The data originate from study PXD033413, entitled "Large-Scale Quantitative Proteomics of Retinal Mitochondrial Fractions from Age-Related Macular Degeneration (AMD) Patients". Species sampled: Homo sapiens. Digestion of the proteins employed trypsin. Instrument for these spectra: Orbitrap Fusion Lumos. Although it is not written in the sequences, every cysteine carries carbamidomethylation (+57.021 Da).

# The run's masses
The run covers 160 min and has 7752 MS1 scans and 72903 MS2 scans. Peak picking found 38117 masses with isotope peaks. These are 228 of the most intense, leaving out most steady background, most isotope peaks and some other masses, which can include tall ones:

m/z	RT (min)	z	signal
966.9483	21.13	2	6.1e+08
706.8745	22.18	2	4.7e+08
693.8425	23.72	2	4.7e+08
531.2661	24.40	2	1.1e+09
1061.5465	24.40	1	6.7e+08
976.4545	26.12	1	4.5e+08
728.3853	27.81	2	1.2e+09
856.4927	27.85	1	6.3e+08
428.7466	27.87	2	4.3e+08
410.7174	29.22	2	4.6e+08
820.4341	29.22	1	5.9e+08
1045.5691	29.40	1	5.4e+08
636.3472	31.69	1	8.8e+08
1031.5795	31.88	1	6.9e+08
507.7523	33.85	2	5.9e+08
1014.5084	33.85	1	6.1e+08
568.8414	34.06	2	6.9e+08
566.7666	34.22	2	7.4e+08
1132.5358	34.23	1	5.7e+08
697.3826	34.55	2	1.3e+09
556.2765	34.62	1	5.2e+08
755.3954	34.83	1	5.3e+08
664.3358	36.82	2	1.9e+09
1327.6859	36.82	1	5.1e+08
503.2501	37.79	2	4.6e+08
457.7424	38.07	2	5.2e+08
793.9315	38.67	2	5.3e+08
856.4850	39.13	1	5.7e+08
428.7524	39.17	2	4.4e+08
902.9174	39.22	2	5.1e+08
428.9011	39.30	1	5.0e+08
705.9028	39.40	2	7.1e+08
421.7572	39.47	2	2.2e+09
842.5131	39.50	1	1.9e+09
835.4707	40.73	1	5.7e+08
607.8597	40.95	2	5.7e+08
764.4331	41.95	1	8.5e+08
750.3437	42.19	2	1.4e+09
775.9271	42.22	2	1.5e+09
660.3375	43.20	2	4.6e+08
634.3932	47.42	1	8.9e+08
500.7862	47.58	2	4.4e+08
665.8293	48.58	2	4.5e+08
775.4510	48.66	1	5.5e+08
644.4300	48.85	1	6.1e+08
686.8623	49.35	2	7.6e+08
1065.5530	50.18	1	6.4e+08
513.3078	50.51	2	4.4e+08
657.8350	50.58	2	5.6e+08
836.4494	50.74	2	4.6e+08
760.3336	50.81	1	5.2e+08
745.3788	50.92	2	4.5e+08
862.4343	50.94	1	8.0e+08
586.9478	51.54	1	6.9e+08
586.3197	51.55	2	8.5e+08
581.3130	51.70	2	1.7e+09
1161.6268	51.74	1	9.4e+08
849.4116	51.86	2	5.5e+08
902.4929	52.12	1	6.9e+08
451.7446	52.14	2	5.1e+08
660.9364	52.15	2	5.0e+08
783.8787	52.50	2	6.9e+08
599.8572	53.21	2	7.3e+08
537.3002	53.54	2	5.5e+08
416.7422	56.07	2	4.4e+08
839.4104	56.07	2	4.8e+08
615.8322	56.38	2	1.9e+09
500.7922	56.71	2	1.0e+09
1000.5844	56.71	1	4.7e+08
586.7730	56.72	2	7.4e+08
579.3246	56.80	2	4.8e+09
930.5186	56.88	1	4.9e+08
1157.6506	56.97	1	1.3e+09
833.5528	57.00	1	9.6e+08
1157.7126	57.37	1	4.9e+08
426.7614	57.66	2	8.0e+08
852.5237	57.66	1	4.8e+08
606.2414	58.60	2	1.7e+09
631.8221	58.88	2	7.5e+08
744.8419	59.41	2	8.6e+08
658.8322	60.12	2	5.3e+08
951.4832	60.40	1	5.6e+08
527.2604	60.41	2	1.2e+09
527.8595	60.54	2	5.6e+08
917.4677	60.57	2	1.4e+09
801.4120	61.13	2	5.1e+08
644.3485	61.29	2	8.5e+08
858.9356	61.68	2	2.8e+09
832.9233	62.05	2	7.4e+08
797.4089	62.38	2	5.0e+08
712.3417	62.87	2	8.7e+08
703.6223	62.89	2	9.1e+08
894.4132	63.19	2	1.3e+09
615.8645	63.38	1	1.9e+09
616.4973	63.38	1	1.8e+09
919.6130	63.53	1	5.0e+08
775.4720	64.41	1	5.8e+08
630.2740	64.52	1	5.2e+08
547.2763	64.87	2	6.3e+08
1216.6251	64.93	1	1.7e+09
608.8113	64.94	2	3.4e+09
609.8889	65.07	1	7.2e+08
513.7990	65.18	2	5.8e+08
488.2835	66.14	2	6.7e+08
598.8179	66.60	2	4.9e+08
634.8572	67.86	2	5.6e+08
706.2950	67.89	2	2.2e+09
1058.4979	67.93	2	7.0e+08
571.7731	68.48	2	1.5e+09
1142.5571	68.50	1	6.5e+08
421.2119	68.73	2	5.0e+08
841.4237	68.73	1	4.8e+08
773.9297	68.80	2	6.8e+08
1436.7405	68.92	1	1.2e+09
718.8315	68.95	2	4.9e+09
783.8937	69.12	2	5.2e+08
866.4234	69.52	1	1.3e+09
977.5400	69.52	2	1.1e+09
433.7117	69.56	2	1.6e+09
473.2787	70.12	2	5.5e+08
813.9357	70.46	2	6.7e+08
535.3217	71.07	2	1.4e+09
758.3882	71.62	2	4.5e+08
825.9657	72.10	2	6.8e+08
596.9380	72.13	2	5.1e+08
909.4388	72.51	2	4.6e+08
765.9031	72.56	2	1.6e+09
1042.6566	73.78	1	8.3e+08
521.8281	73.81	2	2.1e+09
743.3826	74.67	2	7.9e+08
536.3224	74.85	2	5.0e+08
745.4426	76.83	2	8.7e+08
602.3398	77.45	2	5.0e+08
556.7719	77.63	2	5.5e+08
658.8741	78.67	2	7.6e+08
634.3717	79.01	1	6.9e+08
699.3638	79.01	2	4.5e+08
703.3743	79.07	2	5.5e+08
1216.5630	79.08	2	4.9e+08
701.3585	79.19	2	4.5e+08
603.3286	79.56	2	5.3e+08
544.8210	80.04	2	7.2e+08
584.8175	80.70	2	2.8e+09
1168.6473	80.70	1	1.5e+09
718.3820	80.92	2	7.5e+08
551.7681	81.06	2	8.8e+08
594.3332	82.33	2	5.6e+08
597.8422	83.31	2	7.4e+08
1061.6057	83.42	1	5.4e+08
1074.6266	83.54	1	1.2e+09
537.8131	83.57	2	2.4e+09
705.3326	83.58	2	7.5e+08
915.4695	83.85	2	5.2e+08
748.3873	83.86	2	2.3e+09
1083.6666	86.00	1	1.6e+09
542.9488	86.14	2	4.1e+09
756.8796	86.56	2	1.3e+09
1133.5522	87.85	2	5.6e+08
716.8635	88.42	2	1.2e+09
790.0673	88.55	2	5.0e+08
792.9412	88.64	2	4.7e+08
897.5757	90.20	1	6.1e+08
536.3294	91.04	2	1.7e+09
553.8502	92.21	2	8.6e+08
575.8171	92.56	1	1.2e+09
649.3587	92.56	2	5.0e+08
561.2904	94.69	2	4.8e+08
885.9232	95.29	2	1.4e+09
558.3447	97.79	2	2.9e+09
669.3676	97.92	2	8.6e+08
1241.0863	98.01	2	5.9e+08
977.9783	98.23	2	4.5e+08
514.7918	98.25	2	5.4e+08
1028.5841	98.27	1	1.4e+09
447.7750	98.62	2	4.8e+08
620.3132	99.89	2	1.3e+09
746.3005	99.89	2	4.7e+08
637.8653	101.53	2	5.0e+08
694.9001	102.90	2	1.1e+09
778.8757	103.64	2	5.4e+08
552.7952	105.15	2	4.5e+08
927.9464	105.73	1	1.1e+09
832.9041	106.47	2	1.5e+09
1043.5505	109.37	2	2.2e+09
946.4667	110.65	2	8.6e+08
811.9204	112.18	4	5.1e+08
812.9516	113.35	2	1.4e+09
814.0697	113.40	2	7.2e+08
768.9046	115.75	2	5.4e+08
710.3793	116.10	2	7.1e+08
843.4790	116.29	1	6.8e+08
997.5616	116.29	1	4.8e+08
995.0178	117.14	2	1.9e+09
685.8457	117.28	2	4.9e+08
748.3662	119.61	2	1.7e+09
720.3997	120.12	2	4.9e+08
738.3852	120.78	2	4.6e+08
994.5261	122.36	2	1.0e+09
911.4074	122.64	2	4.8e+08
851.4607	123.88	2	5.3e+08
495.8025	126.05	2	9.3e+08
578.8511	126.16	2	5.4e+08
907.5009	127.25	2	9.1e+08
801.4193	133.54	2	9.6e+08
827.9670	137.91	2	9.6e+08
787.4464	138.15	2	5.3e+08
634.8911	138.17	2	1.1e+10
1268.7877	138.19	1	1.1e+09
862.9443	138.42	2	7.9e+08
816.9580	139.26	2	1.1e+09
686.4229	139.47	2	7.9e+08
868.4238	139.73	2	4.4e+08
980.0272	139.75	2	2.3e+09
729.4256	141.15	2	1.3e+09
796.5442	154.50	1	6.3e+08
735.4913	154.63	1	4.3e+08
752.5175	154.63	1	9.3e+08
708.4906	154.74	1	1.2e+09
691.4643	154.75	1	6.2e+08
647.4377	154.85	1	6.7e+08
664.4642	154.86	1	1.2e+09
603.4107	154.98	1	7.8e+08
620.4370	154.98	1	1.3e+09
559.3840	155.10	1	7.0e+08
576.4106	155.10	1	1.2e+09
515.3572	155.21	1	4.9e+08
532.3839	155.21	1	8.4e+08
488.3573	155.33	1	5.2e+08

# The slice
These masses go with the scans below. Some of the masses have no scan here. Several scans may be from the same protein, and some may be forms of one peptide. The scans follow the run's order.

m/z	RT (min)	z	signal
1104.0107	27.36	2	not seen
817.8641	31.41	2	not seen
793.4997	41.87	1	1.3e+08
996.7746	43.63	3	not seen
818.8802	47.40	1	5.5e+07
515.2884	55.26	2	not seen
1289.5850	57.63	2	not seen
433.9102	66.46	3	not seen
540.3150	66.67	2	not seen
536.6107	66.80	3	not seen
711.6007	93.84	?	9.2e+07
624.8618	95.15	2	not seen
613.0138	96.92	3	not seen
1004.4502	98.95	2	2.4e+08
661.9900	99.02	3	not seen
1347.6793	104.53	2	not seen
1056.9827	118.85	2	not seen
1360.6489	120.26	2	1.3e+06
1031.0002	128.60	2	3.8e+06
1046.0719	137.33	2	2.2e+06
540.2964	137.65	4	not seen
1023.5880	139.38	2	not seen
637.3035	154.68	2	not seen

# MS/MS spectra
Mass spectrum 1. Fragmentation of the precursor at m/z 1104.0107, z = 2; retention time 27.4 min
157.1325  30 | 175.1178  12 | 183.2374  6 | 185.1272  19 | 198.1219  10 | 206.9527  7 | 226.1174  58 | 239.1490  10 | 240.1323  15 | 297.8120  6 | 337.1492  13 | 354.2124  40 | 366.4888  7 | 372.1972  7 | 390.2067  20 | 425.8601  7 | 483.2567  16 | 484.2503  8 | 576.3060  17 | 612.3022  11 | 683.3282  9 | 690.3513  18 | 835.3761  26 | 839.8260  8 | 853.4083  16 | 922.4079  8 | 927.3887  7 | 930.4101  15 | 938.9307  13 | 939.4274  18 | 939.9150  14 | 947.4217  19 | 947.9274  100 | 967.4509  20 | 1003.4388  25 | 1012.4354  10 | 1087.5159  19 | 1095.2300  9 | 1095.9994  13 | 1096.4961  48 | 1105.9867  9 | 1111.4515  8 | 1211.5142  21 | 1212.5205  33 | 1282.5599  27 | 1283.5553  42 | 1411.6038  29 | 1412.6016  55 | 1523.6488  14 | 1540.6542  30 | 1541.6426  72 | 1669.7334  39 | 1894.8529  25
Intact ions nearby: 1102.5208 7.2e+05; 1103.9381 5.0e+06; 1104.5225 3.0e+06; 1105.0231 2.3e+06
Ions assigned:
175.1178  y1+
390.2067  y3+
576.3060  y5+
690.3513  y6+
853.4083  y7+
967.4509  y8+
1096.4961  y9+
1211.5142  y10+
1282.5599  y11+
1411.6038  y12+
1540.6542  y13+
947.4217  y16++
185.1272  b2+
372.1972  y3-H2O+
1003.4388  y17-NH3++
157.1325  a2+
354.2124  int. PQK
483.2567  int. EPQK
683.3282  int. PQKEEA
Interpretation: AIEPQKEEADENYNSVNTR 99%

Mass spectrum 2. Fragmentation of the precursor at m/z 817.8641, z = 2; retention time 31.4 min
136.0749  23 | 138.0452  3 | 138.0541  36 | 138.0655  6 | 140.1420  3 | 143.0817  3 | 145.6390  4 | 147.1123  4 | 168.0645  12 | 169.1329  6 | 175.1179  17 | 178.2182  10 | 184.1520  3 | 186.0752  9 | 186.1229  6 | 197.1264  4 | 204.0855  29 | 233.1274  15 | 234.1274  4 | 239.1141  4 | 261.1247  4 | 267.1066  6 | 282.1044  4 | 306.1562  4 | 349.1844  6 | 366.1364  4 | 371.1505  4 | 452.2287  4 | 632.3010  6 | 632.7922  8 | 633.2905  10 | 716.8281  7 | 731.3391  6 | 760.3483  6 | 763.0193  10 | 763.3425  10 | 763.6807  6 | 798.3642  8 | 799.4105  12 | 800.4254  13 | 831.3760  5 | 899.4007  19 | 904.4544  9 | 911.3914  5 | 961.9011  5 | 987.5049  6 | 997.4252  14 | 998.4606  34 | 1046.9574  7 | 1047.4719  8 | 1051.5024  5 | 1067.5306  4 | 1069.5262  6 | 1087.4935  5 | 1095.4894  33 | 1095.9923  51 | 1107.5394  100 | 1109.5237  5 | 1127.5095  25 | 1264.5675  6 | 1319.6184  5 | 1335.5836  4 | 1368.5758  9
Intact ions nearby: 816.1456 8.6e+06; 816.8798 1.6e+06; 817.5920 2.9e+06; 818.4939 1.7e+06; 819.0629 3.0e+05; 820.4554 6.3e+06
Ions assigned:
175.1179  y1+
306.1562  y2+
798.3642  y8+
899.4007  y9+
998.4606  y10+
1127.5095  y11+
1264.5675  y12+
632.7922  y12++
716.8281  y14++
760.3483  y15++
371.1505  b4+
1095.4894  b12+
1109.5237  y11-H2O+
282.1044  b3-H2O+
136.0749  Imm-Y
633.2905  y12++ isotope
Interpretation: DSPAHEVTGSGGAYMR 99%

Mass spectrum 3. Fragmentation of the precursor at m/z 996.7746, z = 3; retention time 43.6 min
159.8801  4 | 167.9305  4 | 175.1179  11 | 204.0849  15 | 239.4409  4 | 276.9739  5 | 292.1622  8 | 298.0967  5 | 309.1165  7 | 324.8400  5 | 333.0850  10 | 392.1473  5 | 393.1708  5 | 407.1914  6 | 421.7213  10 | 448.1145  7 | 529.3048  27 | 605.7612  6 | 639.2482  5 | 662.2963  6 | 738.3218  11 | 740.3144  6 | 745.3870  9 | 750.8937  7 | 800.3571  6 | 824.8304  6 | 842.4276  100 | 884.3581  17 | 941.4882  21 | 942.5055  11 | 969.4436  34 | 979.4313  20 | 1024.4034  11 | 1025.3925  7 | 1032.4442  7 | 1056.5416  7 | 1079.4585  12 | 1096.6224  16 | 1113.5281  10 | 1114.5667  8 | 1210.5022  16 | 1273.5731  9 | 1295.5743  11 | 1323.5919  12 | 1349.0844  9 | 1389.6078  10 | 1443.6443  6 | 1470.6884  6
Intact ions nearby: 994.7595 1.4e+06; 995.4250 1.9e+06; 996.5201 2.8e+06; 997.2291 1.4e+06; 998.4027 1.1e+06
Ions assigned:
175.1179  y1+
1389.6078  y12+
1295.5743  y21++
298.0967  b2+
800.3571  b12++
639.2482  b5-NH3+
969.4436  b15-NH3++
Interpretation: HCTKEDYQTWHLLNQGEPCVMGER 35%

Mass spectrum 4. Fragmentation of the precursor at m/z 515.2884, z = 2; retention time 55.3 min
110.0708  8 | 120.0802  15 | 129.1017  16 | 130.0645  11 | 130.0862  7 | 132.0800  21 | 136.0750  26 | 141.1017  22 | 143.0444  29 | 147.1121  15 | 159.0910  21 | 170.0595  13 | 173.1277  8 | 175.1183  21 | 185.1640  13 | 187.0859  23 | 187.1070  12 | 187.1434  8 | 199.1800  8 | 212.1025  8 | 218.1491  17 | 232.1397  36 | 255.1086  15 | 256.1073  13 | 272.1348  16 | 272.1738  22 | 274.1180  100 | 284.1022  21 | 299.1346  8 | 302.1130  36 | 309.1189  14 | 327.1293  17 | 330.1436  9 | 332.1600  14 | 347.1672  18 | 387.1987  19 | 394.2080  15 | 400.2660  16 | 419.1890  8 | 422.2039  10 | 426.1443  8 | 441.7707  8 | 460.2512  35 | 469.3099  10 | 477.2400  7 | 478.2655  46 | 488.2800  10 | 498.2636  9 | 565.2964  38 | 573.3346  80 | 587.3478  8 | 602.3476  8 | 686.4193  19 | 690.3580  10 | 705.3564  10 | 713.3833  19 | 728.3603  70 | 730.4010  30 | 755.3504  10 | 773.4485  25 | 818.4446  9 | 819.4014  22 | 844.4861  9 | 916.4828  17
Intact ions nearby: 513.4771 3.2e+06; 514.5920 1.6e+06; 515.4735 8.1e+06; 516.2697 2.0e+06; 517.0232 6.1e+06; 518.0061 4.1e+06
Ions assigned:
147.1121  y1+
602.3476  y5+
730.4010  y6+
916.4828  y7+
129.1017  y1-H2O+
130.0862  y1-NH3+
469.3099  y4-H2O+
713.3833  y6-NH3+
272.1738  a2+
159.0910  Imm-W
Interpretation: IWQDVQLK 90%
Looks chimeric with: EGASILLDGR (2+, m/z 515.78): y1+ 175.1183, y2+ 232.1397, y3+ 347.1672, y4+ 460.2512, y5+ 573.3346, y6+ 686.4193, y7+ 773.4485, y8+ 844.4861

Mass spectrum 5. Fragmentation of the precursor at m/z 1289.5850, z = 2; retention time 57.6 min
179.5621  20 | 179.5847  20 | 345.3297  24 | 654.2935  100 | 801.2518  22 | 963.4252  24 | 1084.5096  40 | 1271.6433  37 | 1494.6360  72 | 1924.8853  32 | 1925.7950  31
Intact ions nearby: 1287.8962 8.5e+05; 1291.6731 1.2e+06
Ions assigned:
654.2935  y5+
1494.6360  y12+
1084.5096  b10+
1924.8853  b17+
Interpretation: FIIGAHGCEVPVEDREDPYSCK 60%

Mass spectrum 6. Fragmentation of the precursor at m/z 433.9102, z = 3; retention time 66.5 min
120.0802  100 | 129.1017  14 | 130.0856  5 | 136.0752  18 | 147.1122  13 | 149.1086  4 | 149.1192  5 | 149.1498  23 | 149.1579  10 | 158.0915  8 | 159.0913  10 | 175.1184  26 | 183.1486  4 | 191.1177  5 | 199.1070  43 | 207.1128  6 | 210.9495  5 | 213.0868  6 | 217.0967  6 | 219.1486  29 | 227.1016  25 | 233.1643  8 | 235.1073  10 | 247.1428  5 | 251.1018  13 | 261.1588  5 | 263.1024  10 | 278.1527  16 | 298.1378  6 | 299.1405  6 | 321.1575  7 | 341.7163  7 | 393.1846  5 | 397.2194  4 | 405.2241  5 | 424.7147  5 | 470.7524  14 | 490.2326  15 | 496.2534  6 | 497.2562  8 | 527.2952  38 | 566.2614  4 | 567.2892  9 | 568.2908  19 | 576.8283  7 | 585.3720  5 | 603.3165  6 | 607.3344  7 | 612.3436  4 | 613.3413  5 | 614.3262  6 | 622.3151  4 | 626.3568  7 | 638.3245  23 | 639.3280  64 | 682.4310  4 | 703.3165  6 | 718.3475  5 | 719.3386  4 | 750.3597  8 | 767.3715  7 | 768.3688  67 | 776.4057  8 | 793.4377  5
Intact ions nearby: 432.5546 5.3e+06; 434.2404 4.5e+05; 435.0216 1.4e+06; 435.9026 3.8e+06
Ions assigned:
175.1184  y1+
793.4377  y6+
397.2194  y6++
470.7524  y7++
527.2952  y8++
576.8283  y9++
247.1428  b2+
158.0915  y1-NH3+
613.3413  y5-NH3+
776.4057  y6-NH3+
219.1486  a2+
120.0802  Imm-F
136.0752  Imm-Y
Interpretation: FVLFYTTRPR 99%

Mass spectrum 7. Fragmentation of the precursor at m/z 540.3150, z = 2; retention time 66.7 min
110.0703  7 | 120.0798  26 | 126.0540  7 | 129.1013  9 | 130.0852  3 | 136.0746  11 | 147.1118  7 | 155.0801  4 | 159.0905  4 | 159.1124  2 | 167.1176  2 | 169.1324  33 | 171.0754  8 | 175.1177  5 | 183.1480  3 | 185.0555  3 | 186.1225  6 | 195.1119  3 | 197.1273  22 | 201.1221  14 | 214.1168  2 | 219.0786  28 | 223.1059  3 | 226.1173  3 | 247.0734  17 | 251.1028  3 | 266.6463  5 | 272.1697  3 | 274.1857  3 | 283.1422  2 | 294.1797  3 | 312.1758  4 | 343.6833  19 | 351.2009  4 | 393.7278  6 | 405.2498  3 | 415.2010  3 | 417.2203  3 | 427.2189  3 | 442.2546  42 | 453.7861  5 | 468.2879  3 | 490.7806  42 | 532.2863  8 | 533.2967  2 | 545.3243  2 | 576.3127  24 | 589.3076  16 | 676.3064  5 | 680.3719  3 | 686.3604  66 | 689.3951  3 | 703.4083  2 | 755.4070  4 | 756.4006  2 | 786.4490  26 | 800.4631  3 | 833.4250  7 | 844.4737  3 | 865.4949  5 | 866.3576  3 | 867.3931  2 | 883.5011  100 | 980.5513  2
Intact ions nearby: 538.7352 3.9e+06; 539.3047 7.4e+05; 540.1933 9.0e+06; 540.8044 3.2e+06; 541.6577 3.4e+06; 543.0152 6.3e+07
Ions assigned:
147.1118  y1+
351.2009  y3+
576.3127  y5+
689.3951  y6+
786.4490  y7+
393.7278  y7++
883.5011  y8+
442.2546  y8++
980.5513  y9+
490.7806  y9++
197.1273  b2+
294.1797  b3+
129.1013  y1-H2O+
130.0852  y1-NH3+
186.1225  y2-H2O+
169.1324  a2+
167.1176  int. PP-CO
195.1119  int. PP
226.1173  int. PQ
405.2498  int. PPPL
680.3719  int. PPLPQF
120.0798  Imm-F
Interpretation: VPPPLPQFGK 99%

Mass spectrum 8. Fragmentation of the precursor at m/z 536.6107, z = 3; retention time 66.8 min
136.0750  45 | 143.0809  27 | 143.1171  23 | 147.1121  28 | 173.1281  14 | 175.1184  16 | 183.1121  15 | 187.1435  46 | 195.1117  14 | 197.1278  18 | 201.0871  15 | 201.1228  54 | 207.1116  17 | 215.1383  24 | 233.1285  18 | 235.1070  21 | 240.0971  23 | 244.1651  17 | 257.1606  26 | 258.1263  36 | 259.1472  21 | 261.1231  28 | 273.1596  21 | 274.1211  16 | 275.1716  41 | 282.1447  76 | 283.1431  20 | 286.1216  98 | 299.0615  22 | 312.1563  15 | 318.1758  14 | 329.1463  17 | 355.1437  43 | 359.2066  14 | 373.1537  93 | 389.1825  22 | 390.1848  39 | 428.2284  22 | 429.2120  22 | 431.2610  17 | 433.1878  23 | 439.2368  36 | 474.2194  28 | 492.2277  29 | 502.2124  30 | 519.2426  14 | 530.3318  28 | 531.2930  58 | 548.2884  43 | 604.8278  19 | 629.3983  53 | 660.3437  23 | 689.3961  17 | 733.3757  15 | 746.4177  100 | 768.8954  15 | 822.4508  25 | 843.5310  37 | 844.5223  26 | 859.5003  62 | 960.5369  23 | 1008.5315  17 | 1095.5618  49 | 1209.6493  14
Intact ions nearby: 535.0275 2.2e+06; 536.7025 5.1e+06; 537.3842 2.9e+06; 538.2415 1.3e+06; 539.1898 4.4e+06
Ions assigned:
147.1121  y1+
531.2930  y4+
822.4508  y6+
1008.5315  y7+
1095.5618  y8+
548.2884  y8++
604.8278  y9++
733.3757  y11++
768.8954  y12++
143.0809  b2+
660.3437  y10-NH3++
136.0750  Imm-Y
Interpretation: AAEQISWYKPWTK 99%

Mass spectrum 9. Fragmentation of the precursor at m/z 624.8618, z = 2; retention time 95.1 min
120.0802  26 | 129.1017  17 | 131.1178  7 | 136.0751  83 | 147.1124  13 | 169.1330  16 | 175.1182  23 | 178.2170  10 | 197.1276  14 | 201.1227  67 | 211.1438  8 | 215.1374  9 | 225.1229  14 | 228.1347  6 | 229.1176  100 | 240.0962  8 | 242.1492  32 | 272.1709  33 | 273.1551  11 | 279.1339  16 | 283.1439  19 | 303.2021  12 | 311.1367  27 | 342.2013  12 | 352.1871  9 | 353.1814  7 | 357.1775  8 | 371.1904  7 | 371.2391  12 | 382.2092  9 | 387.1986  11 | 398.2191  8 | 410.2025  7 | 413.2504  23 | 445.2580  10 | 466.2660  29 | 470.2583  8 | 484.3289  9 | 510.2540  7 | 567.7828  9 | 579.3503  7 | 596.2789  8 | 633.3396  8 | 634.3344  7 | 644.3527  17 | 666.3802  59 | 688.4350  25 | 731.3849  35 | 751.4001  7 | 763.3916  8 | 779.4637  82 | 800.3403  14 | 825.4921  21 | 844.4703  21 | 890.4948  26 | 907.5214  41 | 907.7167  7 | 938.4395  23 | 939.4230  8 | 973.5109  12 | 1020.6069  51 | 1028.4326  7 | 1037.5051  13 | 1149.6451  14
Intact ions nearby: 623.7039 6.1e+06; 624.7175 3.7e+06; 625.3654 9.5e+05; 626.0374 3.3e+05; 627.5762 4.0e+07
Ions assigned:
147.1124  y1+
303.2021  y3+
466.2660  y4+
579.3503  y5+
666.3802  y6+
779.4637  y7+
907.5214  y8+
1020.6069  y9+
1149.6451  y10+
229.1176  b2+
342.2013  b3+
470.2583  b4+
129.1017  y1-H2O+
890.4948  y8-NH3+
445.2580  y8-H2O++
201.1227  a2+
242.1492  int. LQ
353.1814  int. ELQ-H2O
371.1904  int. ELQ
136.0751  Imm-Y
Interpretation: VELQISIYGVK 99%

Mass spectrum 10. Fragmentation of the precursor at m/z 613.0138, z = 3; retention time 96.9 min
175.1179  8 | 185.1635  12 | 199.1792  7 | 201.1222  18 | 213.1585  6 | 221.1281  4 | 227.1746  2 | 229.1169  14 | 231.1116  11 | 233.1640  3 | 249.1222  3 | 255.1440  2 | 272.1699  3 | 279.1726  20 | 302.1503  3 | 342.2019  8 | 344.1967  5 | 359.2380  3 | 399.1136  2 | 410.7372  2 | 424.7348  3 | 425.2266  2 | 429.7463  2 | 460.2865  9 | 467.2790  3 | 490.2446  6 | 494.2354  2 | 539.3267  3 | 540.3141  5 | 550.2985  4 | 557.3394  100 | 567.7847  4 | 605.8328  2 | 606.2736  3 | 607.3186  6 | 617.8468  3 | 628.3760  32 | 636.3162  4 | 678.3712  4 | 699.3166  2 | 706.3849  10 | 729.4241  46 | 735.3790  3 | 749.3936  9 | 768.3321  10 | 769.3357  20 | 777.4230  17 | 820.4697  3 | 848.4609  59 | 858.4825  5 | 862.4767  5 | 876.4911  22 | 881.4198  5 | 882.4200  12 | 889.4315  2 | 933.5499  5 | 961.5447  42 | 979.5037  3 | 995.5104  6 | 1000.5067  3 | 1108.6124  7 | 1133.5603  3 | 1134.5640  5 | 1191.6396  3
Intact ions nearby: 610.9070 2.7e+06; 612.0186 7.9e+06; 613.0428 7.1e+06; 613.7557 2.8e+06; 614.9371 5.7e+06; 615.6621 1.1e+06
Ions assigned:
175.1179  y1+
359.2380  y3+
460.2865  y4+
557.3394  y5+
279.1726  y5++
628.3760  y6+
729.4241  y7+
876.4911  y8+
213.1585  b2+
550.2985  b5+
607.3186  b6+
706.3849  b7+
777.4230  b8+
848.4609  b9+
424.7348  b9++
961.5447  b10+
1108.6124  b11+
539.3267  y5-H2O+
540.3141  y5-NH3+
858.4825  y8-H2O+
429.7463  y8-H2O++
1191.6396  b12-H2O+
185.1635  a2+
820.4697  a9+
933.5499  a10+
221.1281  int. FT-CO
231.1116  int. FT-H2O
249.1222  int. FT
Interpretation: VLAEHGVAALFTAPTAIR 99%
Looks chimeric with: DLLIYDSMPR (2+, m/z 611.81): b2+ 229.1169, y2+ 272.1699, b3+ 342.2019, y4+ 490.2446, y6+ 768.3321, y7+ 881.4198

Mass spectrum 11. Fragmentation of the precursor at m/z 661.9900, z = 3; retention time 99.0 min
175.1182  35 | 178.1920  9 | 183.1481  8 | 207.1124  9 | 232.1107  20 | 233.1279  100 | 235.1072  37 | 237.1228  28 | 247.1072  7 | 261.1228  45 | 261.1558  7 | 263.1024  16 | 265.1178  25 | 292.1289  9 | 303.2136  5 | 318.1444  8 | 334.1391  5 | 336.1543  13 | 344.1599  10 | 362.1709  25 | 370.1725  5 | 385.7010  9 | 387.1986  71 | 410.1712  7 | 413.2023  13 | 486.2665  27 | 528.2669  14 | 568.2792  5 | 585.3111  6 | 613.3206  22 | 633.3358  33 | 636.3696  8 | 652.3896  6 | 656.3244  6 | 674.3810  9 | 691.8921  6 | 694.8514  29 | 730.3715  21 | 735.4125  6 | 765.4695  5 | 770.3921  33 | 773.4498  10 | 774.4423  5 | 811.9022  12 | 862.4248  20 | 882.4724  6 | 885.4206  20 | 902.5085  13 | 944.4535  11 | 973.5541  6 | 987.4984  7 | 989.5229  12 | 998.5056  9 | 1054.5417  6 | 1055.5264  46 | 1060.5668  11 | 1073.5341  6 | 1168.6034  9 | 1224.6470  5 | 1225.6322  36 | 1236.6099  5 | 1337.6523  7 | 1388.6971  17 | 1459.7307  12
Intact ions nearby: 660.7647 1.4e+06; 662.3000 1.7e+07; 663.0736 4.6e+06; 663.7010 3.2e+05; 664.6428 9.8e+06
Ions assigned: none
Interpretation: no confident match
Seems to contain ions of: DFASEVSNVLNK (2+, m/z 661.83): y2+ 261.1558, b2+ 263.1024, b3+ 334.1391, y6+ 674.3810, y7+ 773.4498, y9+ 989.5229, y10+ 1060.5668

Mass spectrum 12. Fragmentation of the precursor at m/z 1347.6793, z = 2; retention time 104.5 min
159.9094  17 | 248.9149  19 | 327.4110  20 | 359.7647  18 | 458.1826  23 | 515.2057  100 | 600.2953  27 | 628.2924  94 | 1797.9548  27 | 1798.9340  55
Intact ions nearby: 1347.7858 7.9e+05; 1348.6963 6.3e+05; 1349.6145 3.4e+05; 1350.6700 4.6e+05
Ions assigned:
1797.9548  y17+
458.1826  b3+
515.2057  b4+
628.2924  b5+
600.2953  a5+
Interpretation: (+42.01)-MFHGIPATPGIGAPGNKPELYEEVK 60%

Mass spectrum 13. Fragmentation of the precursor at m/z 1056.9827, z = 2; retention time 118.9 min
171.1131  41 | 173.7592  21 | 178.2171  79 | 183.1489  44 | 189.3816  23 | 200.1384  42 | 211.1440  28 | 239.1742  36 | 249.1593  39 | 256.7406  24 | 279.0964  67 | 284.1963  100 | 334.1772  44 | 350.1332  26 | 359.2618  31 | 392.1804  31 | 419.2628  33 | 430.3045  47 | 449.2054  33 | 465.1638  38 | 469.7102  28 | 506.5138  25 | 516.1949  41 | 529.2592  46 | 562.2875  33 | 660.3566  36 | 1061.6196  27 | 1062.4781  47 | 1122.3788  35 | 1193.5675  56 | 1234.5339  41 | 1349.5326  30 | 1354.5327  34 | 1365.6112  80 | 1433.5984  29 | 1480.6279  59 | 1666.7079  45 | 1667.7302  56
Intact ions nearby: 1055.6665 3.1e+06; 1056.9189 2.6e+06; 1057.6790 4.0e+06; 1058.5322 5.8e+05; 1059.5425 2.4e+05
Ions assigned:
359.2618  y3+
430.3045  y4+
660.3566  y6+
1193.5675  y11+
1365.6112  y13+
1480.6279  y14+
1666.7079  y16+
171.1131  b2+
284.1963  b3+
562.2875  b5+
1354.5327  b13+
334.1772  int. GIY
350.1332  int. YDA
392.1804  int. IYD
449.2054  int. GIYD
465.1638  int. YDAD
Interpretation: LGIYDADGDGDFDVDDAKVL 99%

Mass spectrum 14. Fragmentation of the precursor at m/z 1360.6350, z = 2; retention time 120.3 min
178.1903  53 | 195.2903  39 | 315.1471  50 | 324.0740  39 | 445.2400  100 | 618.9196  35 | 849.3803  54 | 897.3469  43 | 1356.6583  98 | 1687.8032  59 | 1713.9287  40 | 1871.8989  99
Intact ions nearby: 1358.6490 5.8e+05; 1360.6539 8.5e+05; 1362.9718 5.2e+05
Ions assigned:
1356.6583  y13+
1687.8032  y16+
1871.8989  y18+
315.1471  b2+
849.3803  b6+
Interpretation: WQELEYPSPAYPAFACGSGYVISK 60%

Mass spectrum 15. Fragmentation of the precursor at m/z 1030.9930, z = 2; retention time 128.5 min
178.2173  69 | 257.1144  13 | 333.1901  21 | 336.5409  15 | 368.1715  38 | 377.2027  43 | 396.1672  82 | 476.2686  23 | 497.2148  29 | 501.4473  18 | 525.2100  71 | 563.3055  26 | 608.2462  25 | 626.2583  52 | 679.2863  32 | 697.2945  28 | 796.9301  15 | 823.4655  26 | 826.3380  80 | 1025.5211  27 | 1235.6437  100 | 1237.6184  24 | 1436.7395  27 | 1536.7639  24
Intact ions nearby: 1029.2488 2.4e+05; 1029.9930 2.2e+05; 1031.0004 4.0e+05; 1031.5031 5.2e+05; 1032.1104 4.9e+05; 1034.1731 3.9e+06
Ions assigned:
377.2027  y3+
476.2686  y4+
563.3055  y5+
823.4655  y7+
1025.5211  y9+
1235.6437  y11+
1536.7639  y14+
396.1672  b3+
525.2100  b4+
626.2583  b5+
697.2945  b6+
826.3380  b7+
608.2462  b5-H2O+
679.2863  b6-H2O+
368.1715  a3+
497.2148  a4+
Interpretation: (-17.03)-QFHETAEPISDFLSVTEK 99%

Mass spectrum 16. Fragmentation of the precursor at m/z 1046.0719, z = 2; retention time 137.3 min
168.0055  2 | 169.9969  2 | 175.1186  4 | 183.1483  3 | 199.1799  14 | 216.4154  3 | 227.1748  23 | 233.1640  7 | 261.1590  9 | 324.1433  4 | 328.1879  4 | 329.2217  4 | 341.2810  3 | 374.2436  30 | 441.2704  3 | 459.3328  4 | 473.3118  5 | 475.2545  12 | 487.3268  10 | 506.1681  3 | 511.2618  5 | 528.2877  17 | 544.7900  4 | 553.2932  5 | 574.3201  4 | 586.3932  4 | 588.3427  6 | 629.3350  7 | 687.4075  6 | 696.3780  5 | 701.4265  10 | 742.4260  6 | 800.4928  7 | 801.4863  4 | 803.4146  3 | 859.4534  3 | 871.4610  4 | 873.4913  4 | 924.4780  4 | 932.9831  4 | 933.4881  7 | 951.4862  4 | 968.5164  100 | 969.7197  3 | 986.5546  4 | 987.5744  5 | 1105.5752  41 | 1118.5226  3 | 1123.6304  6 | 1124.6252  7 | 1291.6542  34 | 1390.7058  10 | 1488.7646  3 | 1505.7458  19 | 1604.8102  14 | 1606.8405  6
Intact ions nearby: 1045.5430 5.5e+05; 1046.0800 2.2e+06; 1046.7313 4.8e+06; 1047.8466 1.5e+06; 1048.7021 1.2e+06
Ions assigned:
175.1186  y1+
528.2877  y4+
629.3350  y5+
742.4260  y6+
871.4610  y7+
968.5164  y8+
1105.5752  y9+
553.2932  y9++
1291.6542  y10+
1390.7058  y11+
1505.7458  y12+
1604.8102  y13+
859.4534  y14++
932.9831  y15++
227.1748  b2+
374.2436  b3+
487.3268  b4+
586.3932  b5+
701.4265  b6+
800.4928  b7+
986.5546  b8+
1123.6304  b9+
511.2618  y4-NH3+
951.4862  y8-NH3+
924.4780  y15-NH3++
199.1799  a2+
459.3328  a4+
233.1640  int. IF-CO
261.1590  int. IF
324.1433  int. WH
328.1879  int. IVD
473.3118  int. IFIV
475.2545  int. FIVD
933.4881  y15++ isotope
1124.6252  b9+ isotope
Interpretation: LIFIVDVWHPELTPQQR 99%

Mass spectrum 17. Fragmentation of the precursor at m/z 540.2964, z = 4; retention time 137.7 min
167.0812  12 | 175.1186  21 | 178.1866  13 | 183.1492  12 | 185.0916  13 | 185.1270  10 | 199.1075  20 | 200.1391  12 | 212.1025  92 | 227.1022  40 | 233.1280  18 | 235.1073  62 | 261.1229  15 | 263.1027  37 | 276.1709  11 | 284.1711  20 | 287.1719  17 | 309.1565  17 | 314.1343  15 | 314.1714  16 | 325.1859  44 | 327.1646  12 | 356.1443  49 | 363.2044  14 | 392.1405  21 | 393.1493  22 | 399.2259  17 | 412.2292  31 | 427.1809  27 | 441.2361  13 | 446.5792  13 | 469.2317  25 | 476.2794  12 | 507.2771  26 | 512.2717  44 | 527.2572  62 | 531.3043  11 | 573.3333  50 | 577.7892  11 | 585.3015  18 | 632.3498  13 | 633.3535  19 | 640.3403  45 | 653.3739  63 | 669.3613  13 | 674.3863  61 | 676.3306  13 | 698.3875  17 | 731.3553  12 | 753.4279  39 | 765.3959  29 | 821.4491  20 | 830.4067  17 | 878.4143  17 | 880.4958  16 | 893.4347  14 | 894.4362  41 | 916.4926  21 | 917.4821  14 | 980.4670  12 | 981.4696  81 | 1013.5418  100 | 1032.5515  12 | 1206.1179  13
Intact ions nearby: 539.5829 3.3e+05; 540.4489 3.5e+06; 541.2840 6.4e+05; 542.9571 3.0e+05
Ions assigned:
284.1711  y2+
412.2292  y4+
527.2572  y5+
640.3403  y6+
753.4279  y7+
916.4926  y8+
1013.5418  y9+
507.2771  y9++
669.3613  y12++
446.5792  y12+++
276.1709  b2+
674.3863  b6+
821.4491  b7+
1032.5515  b9+
325.1859  int. PNL
399.2259  int. LGLD
585.3015  int. PNLPY
698.3875  int. PNLPYL
Interpretation: FKLGLDFPNLPYLIDGAHK 99%

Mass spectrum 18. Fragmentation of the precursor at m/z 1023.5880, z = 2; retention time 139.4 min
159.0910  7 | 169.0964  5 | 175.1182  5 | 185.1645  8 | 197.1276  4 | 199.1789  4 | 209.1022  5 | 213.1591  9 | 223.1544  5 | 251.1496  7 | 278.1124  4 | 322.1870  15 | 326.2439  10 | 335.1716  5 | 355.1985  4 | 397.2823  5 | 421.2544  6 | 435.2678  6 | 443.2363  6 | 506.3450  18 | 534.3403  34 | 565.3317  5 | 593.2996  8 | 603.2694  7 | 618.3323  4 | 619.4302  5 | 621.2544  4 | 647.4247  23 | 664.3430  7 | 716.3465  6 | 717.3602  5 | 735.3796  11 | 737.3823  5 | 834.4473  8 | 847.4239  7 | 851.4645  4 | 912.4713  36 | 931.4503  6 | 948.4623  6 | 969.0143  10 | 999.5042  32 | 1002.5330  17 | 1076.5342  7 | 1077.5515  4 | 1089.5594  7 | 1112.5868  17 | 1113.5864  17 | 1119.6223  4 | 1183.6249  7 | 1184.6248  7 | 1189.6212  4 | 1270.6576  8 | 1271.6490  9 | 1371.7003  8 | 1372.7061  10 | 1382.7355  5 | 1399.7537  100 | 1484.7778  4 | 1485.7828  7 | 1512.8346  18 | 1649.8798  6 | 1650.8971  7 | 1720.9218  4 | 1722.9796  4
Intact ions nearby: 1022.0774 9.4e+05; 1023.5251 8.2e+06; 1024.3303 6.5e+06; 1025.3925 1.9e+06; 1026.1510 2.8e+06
Ions assigned:
175.1182  y1+
1076.5342  y9+
1189.6212  y10+
1399.7537  y12+
1512.8346  y13+
1649.8798  y14+
1720.9218  y15+
213.1591  b2+
326.2439  b3+
397.2823  b4+
534.3403  b5+
647.4247  b6+
1382.7355  y12-NH3+
185.1645  a2+
506.3450  a5+
619.4302  a6+
322.1870  int. IAH
435.2678  int. IIAH
1650.8971  y14+ isotope
Interpretation: VIIAHLPLLICCLQGLGR 99%

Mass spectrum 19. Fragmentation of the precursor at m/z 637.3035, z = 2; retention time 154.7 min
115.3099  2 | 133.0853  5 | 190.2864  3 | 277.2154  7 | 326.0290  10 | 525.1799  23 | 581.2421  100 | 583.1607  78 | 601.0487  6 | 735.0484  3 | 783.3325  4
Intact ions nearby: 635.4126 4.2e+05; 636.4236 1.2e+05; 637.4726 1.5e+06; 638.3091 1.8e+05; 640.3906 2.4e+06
Ions assigned:
581.2421  y4+
Interpretation: NTYKSVQMM(+15.99)R 30%; alternatively NTYKSVQM(+15.99)MR 30%

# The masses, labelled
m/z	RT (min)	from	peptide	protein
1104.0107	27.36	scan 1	AIEPQKEEADENYNSVNTR	STX4
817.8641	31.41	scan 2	DSPAHEVTGSGGAYMR	SLC29A4
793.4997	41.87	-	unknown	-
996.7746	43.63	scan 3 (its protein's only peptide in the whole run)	HCTKEDYQTWHLLNQGEPCVMGER (only a guess)	SORCS3, if the peptide is right (rests on one peptide)
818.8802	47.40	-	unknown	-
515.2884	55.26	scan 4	IWQDVQLK	VPS50
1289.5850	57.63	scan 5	FIIGAHGCEVPVEDREDPYSCK (uncertain)	B3GALNT2, if the peptide is right
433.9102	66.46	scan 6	FVLFYTTRPR	SLC29A4
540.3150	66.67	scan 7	VPPPLPQFGK	CKMT2
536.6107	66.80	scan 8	AAEQISWYKPWTK	ACSS3
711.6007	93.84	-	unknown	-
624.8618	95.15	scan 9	VELQISIYGVK	GULP1
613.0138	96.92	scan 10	VLAEHGVAALFTAPTAIR	ACSS3
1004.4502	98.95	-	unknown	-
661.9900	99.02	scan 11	unknown	-
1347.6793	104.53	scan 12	(+42.01)-MFHGIPATPGIGAPGNKPELYEEVK (uncertain)	VPS28, if the peptide is right
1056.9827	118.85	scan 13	LGIYDADGDGDFDVDDAKVL	ASPH
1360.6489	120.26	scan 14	WQELEYPSPAYPAFACGSGYVISK (uncertain)	B3GALNT2, if the peptide is right
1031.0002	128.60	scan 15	(-17.03)-QFHETAEPISDFLSVTEK	MACF1
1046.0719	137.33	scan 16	LIFIVDVWHPELTPQQR	ASPH
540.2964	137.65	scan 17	FKLGLDFPNLPYLIDGAHK	GSTM1 (or a close relative)
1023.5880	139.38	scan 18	VIIAHLPLLICCLQGLGR	PI4KA
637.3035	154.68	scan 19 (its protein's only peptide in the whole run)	NTYKSVQMM(+15.99)R (only a guess)	SERPINB4, if the peptide is right (rests on one peptide)

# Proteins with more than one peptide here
- Scans 2 and 6: 2 peptides of Equilibrative nucleoside transporter 4 (SLC29A4, Q7RTT9). These scans cover residues 257-266 and 309-324 of its 530 residues.
- Scans 8 and 10: 2 peptides of Acyl-CoA synthetase short-chain family member 3, mitochondrial (ACSS3, Q9H6R3). These scans cover residues 80-92 and 381-398 of its 686 residues.
- Scans 13 and 16: 2 peptides of Aspartyl/asparaginyl beta-hydroxylase (ASPH, Q12797). These scans cover residues 87-106 and 736-752 of its 758 residues.